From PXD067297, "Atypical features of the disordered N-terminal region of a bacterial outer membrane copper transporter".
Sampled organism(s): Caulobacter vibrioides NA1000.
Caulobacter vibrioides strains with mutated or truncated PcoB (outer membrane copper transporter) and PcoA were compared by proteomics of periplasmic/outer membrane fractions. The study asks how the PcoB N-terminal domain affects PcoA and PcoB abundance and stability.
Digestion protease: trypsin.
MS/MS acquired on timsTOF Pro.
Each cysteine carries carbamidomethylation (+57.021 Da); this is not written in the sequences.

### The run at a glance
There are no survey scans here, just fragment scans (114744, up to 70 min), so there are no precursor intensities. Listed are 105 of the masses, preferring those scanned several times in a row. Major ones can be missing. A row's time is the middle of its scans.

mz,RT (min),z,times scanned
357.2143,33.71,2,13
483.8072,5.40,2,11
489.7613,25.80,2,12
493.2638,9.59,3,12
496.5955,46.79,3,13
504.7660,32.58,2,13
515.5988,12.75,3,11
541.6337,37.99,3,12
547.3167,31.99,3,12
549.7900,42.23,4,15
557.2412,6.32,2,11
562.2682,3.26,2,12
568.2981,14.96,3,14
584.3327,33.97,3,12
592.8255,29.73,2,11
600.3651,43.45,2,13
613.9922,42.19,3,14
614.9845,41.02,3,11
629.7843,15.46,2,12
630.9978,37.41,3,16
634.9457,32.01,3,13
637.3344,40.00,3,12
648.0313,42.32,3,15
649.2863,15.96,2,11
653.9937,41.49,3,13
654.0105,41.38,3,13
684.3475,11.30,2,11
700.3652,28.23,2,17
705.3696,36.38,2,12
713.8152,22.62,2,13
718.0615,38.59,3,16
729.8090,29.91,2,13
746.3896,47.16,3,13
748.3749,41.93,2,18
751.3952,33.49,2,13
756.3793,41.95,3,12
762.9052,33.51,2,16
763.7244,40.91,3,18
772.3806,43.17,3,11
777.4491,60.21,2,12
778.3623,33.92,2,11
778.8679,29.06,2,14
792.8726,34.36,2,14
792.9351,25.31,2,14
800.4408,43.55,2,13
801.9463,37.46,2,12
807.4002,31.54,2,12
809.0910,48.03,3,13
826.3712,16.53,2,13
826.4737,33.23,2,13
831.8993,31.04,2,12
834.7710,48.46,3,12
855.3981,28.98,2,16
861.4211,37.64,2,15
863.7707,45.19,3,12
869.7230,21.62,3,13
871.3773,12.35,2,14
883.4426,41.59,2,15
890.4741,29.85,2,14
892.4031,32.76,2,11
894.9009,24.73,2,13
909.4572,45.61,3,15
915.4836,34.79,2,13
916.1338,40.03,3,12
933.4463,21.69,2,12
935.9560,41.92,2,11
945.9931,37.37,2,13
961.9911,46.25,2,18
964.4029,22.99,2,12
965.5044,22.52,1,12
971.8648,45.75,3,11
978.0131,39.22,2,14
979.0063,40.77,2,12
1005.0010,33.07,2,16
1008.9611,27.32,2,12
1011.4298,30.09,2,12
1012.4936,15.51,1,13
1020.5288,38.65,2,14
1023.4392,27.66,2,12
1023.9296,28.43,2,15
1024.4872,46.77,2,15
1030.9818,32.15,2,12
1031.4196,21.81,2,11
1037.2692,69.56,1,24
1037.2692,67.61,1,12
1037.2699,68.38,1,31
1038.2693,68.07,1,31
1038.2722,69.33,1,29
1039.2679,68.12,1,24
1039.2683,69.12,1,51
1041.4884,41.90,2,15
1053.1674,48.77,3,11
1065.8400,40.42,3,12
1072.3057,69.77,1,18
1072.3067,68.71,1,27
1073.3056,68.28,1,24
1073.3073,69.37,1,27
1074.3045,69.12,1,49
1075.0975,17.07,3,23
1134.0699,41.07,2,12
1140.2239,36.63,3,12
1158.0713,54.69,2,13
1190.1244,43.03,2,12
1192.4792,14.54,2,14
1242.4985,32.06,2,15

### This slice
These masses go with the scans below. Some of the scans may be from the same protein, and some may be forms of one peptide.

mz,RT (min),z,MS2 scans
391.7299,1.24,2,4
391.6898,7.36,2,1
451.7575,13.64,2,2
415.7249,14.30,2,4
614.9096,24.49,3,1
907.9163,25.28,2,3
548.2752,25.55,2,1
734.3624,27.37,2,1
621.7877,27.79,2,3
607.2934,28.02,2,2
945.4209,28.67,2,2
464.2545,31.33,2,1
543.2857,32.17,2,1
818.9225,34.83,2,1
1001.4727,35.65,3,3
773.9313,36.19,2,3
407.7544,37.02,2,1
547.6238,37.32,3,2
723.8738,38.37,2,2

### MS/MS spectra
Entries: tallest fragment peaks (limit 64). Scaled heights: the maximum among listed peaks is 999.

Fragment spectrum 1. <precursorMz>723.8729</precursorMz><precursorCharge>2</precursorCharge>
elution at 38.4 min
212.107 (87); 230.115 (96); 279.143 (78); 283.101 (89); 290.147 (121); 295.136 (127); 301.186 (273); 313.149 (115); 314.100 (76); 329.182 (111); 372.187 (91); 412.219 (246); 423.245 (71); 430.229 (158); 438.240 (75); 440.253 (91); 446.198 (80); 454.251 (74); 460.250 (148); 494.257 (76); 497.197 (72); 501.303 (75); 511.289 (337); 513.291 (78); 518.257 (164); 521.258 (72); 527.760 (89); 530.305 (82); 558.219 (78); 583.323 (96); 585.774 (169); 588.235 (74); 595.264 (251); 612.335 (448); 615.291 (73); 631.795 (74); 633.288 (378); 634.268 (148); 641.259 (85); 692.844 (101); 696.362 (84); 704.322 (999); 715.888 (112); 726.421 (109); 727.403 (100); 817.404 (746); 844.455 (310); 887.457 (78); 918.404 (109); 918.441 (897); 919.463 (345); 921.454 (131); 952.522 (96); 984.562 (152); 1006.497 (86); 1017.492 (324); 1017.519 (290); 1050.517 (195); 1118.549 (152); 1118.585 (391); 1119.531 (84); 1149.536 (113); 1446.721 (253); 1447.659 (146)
Best match: ASAVTVTIADLDDR
Est. probability: 0.99
Source protein: Aspartate protease (CCNA_00508, A0A0H3C3W8)
Peak annotations: 230.115: b3+, 290.147: y2+, 301.186: a4+, 329.182: b4+, 412.219: b5-H2O+, 430.229: b5+, 511.289: b6-H2O+, 518.257: y4+, 612.335: b7-H2O+, 633.288: y5+, 704.322: y6+, 817.404: y7+, 918.441: y8+, 1017.519: y9+, 1118.585: y10+

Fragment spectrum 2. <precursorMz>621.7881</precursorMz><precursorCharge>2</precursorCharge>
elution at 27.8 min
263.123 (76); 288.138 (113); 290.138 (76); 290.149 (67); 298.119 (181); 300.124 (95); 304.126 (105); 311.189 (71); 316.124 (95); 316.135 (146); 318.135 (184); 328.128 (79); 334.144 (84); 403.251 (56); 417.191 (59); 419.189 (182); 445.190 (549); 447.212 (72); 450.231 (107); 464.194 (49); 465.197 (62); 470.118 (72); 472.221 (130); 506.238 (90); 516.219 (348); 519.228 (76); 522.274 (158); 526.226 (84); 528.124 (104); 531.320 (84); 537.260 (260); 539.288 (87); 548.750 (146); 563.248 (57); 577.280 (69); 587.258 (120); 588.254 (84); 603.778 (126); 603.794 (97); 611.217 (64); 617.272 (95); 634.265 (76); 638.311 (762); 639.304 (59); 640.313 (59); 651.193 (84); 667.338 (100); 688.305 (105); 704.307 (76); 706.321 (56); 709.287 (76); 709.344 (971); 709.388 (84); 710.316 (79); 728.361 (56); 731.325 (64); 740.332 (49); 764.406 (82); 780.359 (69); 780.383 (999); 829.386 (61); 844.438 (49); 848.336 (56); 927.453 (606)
Best match: EWFAATSSSTR
Est. probability: 0.99
Source protein: Secreted protease sapA (sapA, A0A0H3C6K3)
Peak annotations: 288.138: a2+, 290.149: int FAA, 298.119: b2-H2O+, 316.124: b2+, 445.190: b3-H2O+, 450.231: y4+, 516.219: b4-H2O+, 537.260: y5+, 548.750: y10-NH3++, 587.258: b5-H2O+, 638.311: y6+, 688.305: b6-H2O+, 706.321: b6+, 709.344: y7+, 780.383: y8+, 927.453: y9+

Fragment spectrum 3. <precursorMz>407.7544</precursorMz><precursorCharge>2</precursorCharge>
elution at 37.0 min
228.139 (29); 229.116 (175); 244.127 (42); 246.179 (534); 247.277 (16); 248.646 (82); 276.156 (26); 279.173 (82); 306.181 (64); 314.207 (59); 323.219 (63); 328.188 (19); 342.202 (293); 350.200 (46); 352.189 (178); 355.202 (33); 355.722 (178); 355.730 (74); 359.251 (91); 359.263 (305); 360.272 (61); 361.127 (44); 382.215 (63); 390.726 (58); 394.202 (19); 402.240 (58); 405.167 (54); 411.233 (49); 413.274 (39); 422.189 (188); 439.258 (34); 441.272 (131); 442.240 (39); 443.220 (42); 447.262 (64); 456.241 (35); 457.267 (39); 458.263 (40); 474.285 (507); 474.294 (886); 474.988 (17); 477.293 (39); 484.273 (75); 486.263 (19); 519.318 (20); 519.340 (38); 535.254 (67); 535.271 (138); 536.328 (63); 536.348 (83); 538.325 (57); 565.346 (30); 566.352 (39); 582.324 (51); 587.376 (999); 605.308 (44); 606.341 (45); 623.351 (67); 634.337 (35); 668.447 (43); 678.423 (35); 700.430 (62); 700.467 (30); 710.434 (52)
Best match: NIIDLVK
Est. probability: 0.98
Source protein: Pilus assembly ATPase CpaE (cpaE, A0A0H3CAK9)
Peak annotations: 228.139: b2+, 246.179: y2+, 328.188: int DLV, 342.202: int IID, 359.263: y3+, 441.272: int IDLV, 456.241: b4+, 457.267: y4-NH3+, 474.294: y4+, 587.376: y5+, 700.467: y6+

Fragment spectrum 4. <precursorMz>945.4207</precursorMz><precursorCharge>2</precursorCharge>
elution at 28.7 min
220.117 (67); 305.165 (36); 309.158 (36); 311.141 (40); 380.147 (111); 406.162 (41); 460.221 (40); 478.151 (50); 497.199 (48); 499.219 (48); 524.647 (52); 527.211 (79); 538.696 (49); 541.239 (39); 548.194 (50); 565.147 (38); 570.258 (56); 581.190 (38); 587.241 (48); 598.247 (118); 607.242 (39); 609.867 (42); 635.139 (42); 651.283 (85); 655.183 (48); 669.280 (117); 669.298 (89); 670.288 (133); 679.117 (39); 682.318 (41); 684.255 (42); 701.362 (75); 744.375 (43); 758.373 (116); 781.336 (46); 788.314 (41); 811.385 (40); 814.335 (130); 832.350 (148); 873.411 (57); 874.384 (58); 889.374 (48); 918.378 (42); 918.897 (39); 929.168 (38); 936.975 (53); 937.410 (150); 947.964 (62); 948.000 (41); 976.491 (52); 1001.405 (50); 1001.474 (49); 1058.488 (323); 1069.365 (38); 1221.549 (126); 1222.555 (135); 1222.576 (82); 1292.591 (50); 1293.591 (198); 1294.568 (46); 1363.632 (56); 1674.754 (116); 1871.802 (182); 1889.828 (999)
Best match: TDYFAAYGQDGPNGQGTK
Est. probability: 0.99
Source protein: Secreted protease sapA (sapA, A0A0H3C6K3)
Peak annotations: 380.147: b3+, 499.219: a4+, 527.211: b4+, 570.258: a5+, 598.247: b5+, 651.283: b6-H2O+, 669.280: b6+, 682.318: y14++, 701.362: y7+, 758.373: y8+, 814.335: b7-H2O+, 832.350: b7+, 873.411: y9+, 889.374: b8+, 1001.474: y10+, 1058.488: y11+, 1221.549: y12+, 1222.555: y12+ 13C, 1292.591: y13+, 1363.632: y14+, 1889.828: p+

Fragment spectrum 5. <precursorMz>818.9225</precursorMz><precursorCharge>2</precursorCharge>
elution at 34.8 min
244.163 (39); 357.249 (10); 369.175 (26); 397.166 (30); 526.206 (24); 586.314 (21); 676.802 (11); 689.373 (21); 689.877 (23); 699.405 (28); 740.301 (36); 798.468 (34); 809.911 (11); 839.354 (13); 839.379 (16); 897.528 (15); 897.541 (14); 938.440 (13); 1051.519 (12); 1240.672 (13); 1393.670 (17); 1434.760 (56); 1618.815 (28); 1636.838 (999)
Best match: AMGHEDVVVLDGGLPK
Est. probability: 0.99
Source protein: 3-mercaptopyruvate sulfurtransferase (CCNA_01492, A0A0H3C879)
Peak annotations: 244.163: y2+, 357.249: y3+, 397.166: b4+, 526.206: b5+, 586.314: y6+, 689.373: y13++, 689.877: y13++ 13C, 699.405: y7+, 740.301: b7+, 798.468: y8+, 809.911: p-H2O++, 839.379: b8+, 897.541: y9+, 938.440: b9+, 1051.519: b10+, 1240.672: y12+, 1393.670: b14+, 1434.760: y14+, 1636.838: p+

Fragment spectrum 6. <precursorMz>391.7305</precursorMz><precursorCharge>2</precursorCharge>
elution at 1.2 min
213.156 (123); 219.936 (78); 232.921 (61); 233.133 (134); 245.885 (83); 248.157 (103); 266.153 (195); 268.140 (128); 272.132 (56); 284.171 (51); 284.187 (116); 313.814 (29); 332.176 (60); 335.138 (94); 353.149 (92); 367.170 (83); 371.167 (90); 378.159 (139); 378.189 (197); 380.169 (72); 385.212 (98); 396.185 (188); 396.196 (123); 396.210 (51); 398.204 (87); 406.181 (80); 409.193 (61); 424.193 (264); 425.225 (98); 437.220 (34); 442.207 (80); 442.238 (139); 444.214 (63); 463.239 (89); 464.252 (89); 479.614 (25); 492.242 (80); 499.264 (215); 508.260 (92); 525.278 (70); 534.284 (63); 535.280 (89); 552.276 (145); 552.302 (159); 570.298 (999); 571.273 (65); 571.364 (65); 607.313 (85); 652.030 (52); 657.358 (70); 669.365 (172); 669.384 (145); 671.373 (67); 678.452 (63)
Best match: LVAGGTHK
Est. probability: 0.99
Source protein: NAD-dependent benzaldehyde dehydrogenase II (CCNA_02480, A0A0H3C9W2)
Peak annotations: 213.156: b2+, 284.171: y2+, 385.212: y3+, 442.238: y4+, 499.264: y5+, 570.298: y6+, 669.365: y7+

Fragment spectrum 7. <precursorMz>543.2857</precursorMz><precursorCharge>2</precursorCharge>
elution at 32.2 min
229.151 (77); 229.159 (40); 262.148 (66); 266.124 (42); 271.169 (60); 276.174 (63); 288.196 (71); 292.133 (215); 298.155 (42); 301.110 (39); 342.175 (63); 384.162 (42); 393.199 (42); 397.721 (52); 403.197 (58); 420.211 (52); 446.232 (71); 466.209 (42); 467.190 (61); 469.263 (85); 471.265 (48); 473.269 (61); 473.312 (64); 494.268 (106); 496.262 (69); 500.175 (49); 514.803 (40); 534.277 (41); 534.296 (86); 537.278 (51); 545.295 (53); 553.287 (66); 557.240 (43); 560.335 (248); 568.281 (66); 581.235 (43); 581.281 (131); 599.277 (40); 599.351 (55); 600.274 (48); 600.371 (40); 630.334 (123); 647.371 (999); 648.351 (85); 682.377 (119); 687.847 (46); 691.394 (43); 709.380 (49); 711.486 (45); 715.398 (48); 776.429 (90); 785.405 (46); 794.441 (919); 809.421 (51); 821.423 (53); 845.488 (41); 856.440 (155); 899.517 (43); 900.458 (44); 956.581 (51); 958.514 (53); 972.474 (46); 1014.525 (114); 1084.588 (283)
Best match: AGYFSSVGGLK
Est. probability: 0.99
Source protein: Secreted protease sapA (sapA, A0A0H3C6K3)
Peak annotations: 292.133: b3+, 397.721: y8++, 473.312: y5+, 534.277: p-H2O++, 560.335: y6+, 630.334: y7-NH3+, 647.371: y7+, 776.429: y8-H2O+, 794.441: y8+, 1014.525: y10+

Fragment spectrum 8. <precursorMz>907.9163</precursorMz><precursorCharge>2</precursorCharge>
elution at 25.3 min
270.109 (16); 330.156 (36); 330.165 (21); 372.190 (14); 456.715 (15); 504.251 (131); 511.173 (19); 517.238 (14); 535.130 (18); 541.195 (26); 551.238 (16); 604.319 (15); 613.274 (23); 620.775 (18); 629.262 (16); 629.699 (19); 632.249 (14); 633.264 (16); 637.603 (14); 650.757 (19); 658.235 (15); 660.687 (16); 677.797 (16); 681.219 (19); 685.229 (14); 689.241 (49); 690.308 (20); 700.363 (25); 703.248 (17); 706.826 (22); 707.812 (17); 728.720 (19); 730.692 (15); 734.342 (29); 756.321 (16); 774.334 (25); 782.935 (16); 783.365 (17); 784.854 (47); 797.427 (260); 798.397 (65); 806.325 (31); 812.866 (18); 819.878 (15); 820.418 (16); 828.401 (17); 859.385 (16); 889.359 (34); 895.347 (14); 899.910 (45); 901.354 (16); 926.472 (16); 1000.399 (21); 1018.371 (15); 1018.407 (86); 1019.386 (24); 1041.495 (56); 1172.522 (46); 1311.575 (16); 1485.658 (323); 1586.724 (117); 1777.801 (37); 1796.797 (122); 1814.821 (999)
Best match: VETPDTMDEPPVGQSGR
Est. probability: 0.99
Source protein: Uncharacterized protein (CCNA_03901, A0A0H3ICZ4)
Peak annotations: 330.165: b3+, 372.190: int VGQS, 504.251: y5+, 689.241: int PDTMDE, 700.363: y7+, 756.321: b7-H2O+, 774.334: b7+, 784.854: y15-H2O++, 797.427: y8+, 889.359: b8+, 926.472: y9+, 1000.399: b9-H2O+, 1018.407: b9+, 1041.495: y10+, 1172.522: y11+, 1311.575: b12+, 1485.658: y14+, 1586.724: y15+, 1814.821: p+

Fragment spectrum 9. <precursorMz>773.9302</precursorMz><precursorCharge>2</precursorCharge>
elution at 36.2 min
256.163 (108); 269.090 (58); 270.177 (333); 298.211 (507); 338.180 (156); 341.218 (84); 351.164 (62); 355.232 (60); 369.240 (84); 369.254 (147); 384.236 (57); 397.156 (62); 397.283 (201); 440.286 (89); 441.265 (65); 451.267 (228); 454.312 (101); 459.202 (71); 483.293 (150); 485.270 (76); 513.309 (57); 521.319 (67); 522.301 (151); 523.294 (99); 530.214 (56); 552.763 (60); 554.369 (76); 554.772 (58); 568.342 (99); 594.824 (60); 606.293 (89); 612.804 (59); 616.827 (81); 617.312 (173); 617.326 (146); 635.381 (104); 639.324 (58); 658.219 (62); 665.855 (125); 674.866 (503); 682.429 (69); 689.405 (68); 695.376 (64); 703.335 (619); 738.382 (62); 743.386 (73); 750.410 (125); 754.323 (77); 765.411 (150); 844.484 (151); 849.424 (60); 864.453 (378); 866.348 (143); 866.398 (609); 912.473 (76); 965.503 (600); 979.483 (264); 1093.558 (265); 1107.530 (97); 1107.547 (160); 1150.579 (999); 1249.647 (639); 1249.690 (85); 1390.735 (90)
Best match: VVVVGQTNDIALYR
Est. probability: 0.99
Source protein: Pilus assembly ATPase CpaE (cpaE, A0A0H3CAK9)
Peak annotations: 256.163: int VVG, 298.211: b3+, 338.180: y2+, 355.232: int VVVG, 397.283: b4+, 451.267: y3+, 522.301: y4+, 635.381: y5+, 665.855: y12-H2O++, 674.866: y12++, 750.410: y6+, 765.411: p-NH3++, 864.453: y7+, 912.473: b9+, 965.503: y8+, 1093.558: y9+, 1150.579: y10+, 1249.647: y11+
Probably mixed in: GVLVAQIYPGSSAER, 2+, precursor 773.91. Ions: 440.286: b5+, 568.342: b6+, 703.335: y7+, 844.484: b8+, 866.398: y8+, 979.483: y9+, 1107.530: y10+

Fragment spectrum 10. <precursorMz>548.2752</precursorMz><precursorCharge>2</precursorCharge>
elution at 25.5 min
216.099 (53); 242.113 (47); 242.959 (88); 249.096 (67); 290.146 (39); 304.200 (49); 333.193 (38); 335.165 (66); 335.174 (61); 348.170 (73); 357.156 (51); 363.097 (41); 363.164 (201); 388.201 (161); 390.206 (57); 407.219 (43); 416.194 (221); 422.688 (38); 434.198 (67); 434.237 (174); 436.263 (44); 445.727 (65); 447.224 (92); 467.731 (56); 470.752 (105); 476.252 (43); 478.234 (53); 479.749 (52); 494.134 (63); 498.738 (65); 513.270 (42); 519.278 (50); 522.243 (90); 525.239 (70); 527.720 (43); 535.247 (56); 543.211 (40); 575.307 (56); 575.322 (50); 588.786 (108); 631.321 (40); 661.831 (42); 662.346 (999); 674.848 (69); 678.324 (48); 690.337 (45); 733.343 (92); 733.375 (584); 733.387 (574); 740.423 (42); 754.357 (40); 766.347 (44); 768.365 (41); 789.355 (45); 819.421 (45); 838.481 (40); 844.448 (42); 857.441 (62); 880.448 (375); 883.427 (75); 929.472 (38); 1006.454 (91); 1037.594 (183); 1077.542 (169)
Best match: SGAFAIDTASR
Est. probability: 0.99
Source protein: Aspartate protease (CCNA_00508, A0A0H3C3W8)
Peak annotations: 216.099: b3+, 333.193: y3+, 335.174: a4+, 363.164: b4+, 416.194: b5-H2O+, 434.198: b5+, 434.237: y4+, 447.224: int FAID, 467.731: y9-NH3++, 476.252: y9++, 662.346: y6+, 733.387: y7+, 880.448: y8+

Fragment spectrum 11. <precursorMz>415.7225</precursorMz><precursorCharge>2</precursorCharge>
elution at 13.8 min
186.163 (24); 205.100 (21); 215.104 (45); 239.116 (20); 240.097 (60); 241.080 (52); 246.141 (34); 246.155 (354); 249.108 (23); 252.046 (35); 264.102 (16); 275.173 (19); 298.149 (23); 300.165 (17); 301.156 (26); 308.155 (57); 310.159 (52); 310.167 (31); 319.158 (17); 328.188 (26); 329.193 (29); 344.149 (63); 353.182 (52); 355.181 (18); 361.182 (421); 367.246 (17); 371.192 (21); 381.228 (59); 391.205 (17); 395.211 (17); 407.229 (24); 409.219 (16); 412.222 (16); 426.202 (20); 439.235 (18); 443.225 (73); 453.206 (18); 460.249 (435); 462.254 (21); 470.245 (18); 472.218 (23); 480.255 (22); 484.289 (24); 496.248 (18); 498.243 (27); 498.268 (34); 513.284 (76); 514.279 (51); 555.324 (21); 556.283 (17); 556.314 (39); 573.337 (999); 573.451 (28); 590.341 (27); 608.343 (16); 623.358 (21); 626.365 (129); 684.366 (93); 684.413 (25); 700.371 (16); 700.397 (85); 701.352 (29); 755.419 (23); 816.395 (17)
Best match: EQIVDAR
Est. probability: 0.99
Source protein: 3-mercaptopyruvate sulfurtransferase (CCNA_01492, A0A0H3C879)
Peak annotations: 240.097: b2-H2O+, 241.080: b2-NH3+, 246.155: y2+, 328.188: int IVD, 353.182: b3-H2O+, 361.182: y3+, 371.192: b3+, 443.225: y4-NH3+, 460.249: y4+, 555.324: y5-H2O+, 573.337: y5+, 684.366: y6-NH3+

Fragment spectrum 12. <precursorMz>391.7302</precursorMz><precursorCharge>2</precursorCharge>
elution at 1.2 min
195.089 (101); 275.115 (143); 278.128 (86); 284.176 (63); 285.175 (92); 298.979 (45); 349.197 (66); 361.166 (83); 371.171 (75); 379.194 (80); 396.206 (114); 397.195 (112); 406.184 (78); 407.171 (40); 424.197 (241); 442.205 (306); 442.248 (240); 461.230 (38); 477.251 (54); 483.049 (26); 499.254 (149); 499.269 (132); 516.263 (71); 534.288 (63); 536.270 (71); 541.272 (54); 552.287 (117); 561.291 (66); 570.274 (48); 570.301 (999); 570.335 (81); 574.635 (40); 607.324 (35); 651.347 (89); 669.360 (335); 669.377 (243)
The same precursor as scan 6 and at about the same time. Recurring here: that scan's y2+, y4+, y5+, y6+ and y7+.
Best match: LVAGGTHK
Est. probability: 0.95
Source protein: NAD-dependent benzaldehyde dehydrogenase II (CCNA_02480, A0A0H3C9W2)
Peak annotations: 284.176: y2+, 442.248: y4+, 499.269: y5+, 552.287: y6-H2O+, 570.301: y6+, 669.377: y7+

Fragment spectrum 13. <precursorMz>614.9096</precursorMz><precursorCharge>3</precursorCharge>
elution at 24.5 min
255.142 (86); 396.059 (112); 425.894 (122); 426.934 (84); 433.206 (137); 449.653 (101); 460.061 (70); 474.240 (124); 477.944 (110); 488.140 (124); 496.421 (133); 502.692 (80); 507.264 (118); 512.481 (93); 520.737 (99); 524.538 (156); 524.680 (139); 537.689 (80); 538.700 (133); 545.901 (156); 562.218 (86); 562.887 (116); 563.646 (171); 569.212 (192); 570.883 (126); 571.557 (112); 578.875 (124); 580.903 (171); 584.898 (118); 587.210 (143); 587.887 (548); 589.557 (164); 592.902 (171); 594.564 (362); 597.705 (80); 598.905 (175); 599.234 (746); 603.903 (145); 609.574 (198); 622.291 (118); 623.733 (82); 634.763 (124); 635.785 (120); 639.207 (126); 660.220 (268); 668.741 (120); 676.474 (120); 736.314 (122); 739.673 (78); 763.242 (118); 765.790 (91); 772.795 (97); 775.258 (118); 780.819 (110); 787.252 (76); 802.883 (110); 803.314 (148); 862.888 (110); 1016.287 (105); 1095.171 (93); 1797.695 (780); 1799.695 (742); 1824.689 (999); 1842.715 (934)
Best match: no reliable match

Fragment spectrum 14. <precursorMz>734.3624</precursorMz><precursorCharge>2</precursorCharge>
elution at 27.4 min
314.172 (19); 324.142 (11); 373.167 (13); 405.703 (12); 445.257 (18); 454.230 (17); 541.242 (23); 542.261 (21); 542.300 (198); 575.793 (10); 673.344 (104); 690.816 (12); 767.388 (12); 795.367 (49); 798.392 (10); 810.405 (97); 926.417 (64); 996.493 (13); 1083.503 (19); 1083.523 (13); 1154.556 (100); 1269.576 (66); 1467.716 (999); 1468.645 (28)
Best match: VVDASWHMPAAQR
Est. probability: 0.99
Source protein: 3-mercaptopyruvate sulfurtransferase (CCNA_01492, A0A0H3C879)
Peak annotations: 314.172: b3+, 405.703: y7++, 445.257: y4+, 454.230: b5-H2O+, 542.261: y9++, 542.300: y5+, 673.344: y6+, 767.388: a7+, 795.367: b7+, 810.405: y7+, 926.417: b8+, 996.493: y8+, 1083.523: y9+, 1154.556: y10+, 1269.576: y11+, 1467.716: p+

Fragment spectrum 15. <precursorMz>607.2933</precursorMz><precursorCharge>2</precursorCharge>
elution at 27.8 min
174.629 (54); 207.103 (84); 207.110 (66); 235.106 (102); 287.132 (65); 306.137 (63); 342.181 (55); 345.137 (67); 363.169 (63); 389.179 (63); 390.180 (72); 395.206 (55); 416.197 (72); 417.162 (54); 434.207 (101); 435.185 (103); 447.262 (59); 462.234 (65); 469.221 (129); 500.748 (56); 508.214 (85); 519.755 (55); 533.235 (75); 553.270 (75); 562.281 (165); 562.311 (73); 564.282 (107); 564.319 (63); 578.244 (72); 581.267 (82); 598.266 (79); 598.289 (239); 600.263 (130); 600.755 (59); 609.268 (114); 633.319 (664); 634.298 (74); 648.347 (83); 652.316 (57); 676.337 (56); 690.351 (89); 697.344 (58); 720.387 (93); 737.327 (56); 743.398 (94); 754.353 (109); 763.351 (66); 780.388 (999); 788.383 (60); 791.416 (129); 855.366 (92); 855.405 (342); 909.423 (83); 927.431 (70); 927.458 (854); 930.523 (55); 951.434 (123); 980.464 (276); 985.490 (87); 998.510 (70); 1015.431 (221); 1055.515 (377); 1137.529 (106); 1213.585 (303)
Best match: SAGAFFADQATK
Est. probability: 0.99
Source protein: Secreted protease sapA (sapA, A0A0H3C6K3)
Peak annotations: 287.132: b4+, 416.197: b5-H2O+, 434.207: b5+, 447.262: y4+, 519.755: y10-NH3++, 562.281: y5+, 581.267: b6+, 598.289: p-H2O++, 633.319: y6+, 634.298: b7-H2O+, 652.316: b7+, 763.351: y7-NH3+, 780.388: y7+, 927.458: y8+, 998.510: y9+, 1055.515: y10+, 1213.585: p+

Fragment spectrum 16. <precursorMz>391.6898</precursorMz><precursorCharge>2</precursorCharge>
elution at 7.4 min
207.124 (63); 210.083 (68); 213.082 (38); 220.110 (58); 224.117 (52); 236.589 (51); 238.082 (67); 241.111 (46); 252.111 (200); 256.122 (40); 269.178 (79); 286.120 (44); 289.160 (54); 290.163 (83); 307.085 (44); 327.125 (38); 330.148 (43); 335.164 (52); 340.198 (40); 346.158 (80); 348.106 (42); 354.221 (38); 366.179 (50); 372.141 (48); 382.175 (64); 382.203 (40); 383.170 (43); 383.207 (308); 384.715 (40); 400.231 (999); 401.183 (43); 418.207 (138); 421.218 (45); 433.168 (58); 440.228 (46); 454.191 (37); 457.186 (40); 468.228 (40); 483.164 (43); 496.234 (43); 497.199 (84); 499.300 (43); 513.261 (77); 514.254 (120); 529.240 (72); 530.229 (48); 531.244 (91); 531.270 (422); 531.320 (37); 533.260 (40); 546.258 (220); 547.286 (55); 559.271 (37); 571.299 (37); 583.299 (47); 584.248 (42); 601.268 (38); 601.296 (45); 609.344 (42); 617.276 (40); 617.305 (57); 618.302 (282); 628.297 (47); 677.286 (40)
Best match: GGHMPGAR
Est. probability: 0.85
Source protein: 3-mercaptopyruvate sulfurtransferase (CCNA_01492, A0A0H3C879)
Peak annotations: 224.117: a3+, 252.111: b3+, 286.120: int MPG, 383.170: p-NH3++, 383.207: y4-NH3+, 400.231: y4+, 514.254: y5-NH3+, 531.270: y5+

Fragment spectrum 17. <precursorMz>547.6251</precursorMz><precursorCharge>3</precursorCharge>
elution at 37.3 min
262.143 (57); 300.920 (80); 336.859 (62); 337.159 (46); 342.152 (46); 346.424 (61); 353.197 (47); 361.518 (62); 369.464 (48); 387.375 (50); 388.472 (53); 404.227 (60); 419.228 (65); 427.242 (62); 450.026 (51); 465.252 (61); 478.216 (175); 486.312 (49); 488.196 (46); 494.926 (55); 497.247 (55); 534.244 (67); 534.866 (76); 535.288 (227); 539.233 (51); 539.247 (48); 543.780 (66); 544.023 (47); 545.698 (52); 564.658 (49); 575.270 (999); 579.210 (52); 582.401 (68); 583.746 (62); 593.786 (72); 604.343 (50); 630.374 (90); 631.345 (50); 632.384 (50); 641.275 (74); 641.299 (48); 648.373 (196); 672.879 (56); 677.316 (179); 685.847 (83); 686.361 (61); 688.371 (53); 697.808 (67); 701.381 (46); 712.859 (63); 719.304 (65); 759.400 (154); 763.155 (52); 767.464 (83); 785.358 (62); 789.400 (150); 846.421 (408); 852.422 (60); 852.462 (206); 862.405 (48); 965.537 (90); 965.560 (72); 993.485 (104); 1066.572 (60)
Best match: KAYATIFGLTPTDDK
Est. probability: 0.99
Source protein: Secreted protease sapA (sapA, A0A0H3C6K3)
Peak annotations: 262.143: y2+, 419.228: int TIFG, 478.216: y4+, 497.247: y9++, 535.288: b5+, 575.270: y5+, 631.345: b6-NH3+, 648.373: b6+, 712.859: y13-NH3++, 789.400: y7+, 846.421: y8+, 852.462: b8+, 965.537: b9+, 993.485: y9+

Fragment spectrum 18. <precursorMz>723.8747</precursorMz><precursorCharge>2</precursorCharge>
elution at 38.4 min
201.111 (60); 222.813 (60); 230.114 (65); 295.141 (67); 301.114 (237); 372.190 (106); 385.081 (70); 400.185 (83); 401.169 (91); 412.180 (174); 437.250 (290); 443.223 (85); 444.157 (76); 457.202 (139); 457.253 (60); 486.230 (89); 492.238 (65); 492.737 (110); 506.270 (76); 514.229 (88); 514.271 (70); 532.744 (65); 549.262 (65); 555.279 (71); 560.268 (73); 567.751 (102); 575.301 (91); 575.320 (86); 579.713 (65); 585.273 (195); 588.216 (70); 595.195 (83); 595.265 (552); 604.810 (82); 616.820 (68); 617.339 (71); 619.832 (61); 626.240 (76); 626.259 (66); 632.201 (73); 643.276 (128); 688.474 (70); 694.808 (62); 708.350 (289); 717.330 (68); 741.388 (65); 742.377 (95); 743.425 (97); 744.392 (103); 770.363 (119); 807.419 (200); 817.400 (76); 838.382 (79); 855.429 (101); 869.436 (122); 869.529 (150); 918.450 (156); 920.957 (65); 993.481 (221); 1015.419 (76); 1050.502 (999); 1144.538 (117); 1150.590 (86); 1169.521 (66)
The same precursor as scan 1 and at about the same time. Recurring here: scan 1's b3+, y7+ and y8+.
Best match: ASAVTVTIADLDDR
Est. probability: 0.90
Source protein: Aspartate protease (CCNA_00508, A0A0H3C3W8)
Peak annotations: 230.114: b3+, 743.425: b8+, 817.400: y7+, 918.450: y8+

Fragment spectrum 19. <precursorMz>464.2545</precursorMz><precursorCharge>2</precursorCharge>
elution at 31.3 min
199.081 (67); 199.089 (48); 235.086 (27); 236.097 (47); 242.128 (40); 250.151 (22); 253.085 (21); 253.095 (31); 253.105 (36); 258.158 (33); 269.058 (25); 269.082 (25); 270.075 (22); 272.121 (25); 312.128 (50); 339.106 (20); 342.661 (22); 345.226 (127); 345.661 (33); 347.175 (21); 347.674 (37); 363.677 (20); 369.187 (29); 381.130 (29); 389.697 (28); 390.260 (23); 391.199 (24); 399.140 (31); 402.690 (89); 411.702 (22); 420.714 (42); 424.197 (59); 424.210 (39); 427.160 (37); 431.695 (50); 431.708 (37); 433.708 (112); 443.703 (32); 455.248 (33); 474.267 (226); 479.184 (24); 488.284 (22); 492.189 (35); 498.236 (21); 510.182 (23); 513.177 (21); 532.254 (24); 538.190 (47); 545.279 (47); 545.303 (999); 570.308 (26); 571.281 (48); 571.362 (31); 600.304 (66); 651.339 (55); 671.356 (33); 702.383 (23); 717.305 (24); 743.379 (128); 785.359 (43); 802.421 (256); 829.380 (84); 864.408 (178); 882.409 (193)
Best match: not identified

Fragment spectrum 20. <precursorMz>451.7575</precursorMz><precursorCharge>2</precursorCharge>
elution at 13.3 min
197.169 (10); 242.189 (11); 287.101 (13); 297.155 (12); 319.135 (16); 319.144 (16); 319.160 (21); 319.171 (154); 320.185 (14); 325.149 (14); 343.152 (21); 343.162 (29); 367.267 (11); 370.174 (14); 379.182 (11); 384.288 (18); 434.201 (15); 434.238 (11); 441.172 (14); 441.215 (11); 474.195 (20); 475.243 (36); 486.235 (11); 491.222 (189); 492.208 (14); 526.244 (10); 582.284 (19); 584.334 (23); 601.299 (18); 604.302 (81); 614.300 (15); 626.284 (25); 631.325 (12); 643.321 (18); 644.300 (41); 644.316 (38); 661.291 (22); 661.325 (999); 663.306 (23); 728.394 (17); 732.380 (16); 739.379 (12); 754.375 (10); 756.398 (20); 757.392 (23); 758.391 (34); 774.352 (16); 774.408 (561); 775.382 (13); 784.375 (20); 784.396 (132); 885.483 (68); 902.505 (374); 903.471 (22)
Best match: KLGLGDGSR
Est. probability: 0.99
Source protein: 3-mercaptopyruvate sulfurtransferase (CCNA_01492, A0A0H3C879)
Peak annotations: 242.189: b2+, 319.171: y3+, 343.162: int GLGD, 434.201: y4+, 474.195: y5-NH3+, 491.222: y5+, 584.334: b6+, 604.302: y6+, 643.321: y7-H2O+, 644.300: y7-NH3+, 661.325: y7+, 728.394: b8+, 756.398: y8-H2O+, 757.392: y8-NH3+, 774.408: y8+, 902.505: p+

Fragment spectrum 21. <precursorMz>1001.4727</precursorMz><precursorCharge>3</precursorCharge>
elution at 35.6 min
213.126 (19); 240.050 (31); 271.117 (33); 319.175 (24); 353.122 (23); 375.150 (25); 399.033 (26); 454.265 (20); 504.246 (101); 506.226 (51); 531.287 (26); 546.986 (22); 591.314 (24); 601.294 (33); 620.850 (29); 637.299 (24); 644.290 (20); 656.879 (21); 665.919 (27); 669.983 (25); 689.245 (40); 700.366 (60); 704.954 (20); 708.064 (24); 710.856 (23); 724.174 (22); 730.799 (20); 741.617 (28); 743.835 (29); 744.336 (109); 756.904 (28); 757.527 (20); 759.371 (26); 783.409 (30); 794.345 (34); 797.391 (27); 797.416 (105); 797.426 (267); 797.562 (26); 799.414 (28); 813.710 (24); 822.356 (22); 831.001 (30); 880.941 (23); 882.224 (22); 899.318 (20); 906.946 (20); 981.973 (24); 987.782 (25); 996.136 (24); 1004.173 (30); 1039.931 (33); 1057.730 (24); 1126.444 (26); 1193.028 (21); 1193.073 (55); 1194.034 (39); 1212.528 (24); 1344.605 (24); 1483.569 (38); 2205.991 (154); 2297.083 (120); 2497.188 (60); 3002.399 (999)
Relative to scan 8, this peptide measures about 1187.58 Da heavier. The peaks in common include scan 8's y5+, y7+ and y8+. Moved by the same mass: that scan's b9+ to 2205.991 (b21+ here).
Best match: ATFGELSGEPAKVETPDTMDEPPVGQSGR
Est. probability: 0.90
Source protein: Uncharacterized protein (CCNA_03901, A0A0H3ICZ4)
Peak annotations: 319.175: y3+, 504.246: y5+, 506.226: b5+, 601.294: b6-H2O+, 637.299: y12++, 689.245: int PDTMDE, 700.366: y7+, 759.371: b15++, 797.426: y8+, 906.946: b18-H2O++, 2205.991: b21+, 2297.083: y22+, 2497.188: y24+, 3002.399: p+

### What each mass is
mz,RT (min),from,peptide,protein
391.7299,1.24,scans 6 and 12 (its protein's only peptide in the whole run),LVAGGTHK,NAD-dependent benzaldehyde dehydrogenase II (A0A0H3C9W2) (rests on one peptide)
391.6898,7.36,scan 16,GGHMPGAR,3-mercaptopyruvate sulfurtransferase (A0A0H3C879)
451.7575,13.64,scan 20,KLGLGDGSR,3-mercaptopyruvate sulfurtransferase (A0A0H3C879)
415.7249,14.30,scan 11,EQIVDAR,3-mercaptopyruvate sulfurtransferase (A0A0H3C879)
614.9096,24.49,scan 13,no label,-
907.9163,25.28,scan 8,VETPDTMDEPPVGQSGR,Uncharacterized protein (A0A0H3ICZ4)
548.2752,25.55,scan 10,SGAFAIDTASR,Aspartate protease (A0A0H3C3W8)
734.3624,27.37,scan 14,VVDASWHMPAAQR,3-mercaptopyruvate sulfurtransferase (A0A0H3C879)
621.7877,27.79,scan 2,EWFAATSSSTR,sapA
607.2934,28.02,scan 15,SAGAFFADQATK,sapA
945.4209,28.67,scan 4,TDYFAAYGQDGPNGQGTK,sapA
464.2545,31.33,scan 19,no label,-
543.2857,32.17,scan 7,AGYFSSVGGLK,sapA
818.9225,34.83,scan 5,AMGHEDVVVLDGGLPK,3-mercaptopyruvate sulfurtransferase (A0A0H3C879)
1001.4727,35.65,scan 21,ATFGELSGEPAKVETPDTMDEPPVGQSGR,Uncharacterized protein (A0A0H3ICZ4)
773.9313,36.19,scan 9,VVVVGQTNDIALYR,cpaE
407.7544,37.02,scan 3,NIIDLVK,cpaE
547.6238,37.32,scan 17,KAYATIFGLTPTDDK,sapA
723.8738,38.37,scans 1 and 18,ASAVTVTIADLDDR,Aspartate protease (A0A0H3C3W8)

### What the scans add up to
- Scans 1, 10 and 18: 2 peptides of Aspartate protease (CCNA_00508, A0A0H3C3W8). These scans cover residues 86-99 and 167-177 of its 257 residues.
- Scans 2, 4, 7, 15 and 17: 5 peptides of Secreted protease sapA (sapA, A0A0H3C6K3). These scans cover residues 285-295, 324-334, 566-580, 589-606 and 628-639 of its 658 residues.
- Scans 3 and 9: 2 peptides of Pilus assembly ATPase CpaE (cpaE, A0A0H3CAK9). These scans cover residues 207-220 and 412-418 of its 517 residues.
- Scans 5, 11, 14, 16 and 20: 5 peptides of 3-mercaptopyruvate sulfurtransferase (CCNA_01492, A0A0H3C879). These scans cover residues 25-37, 82-90, 111-126, 170-176 and 194-201 of its 285 residues.
- Scans 8 and 21: 2 peptides of Uncharacterized protein (CCNA_03901, A0A0H3ICZ4). These scans cover residues 76-104 of its 107 residues.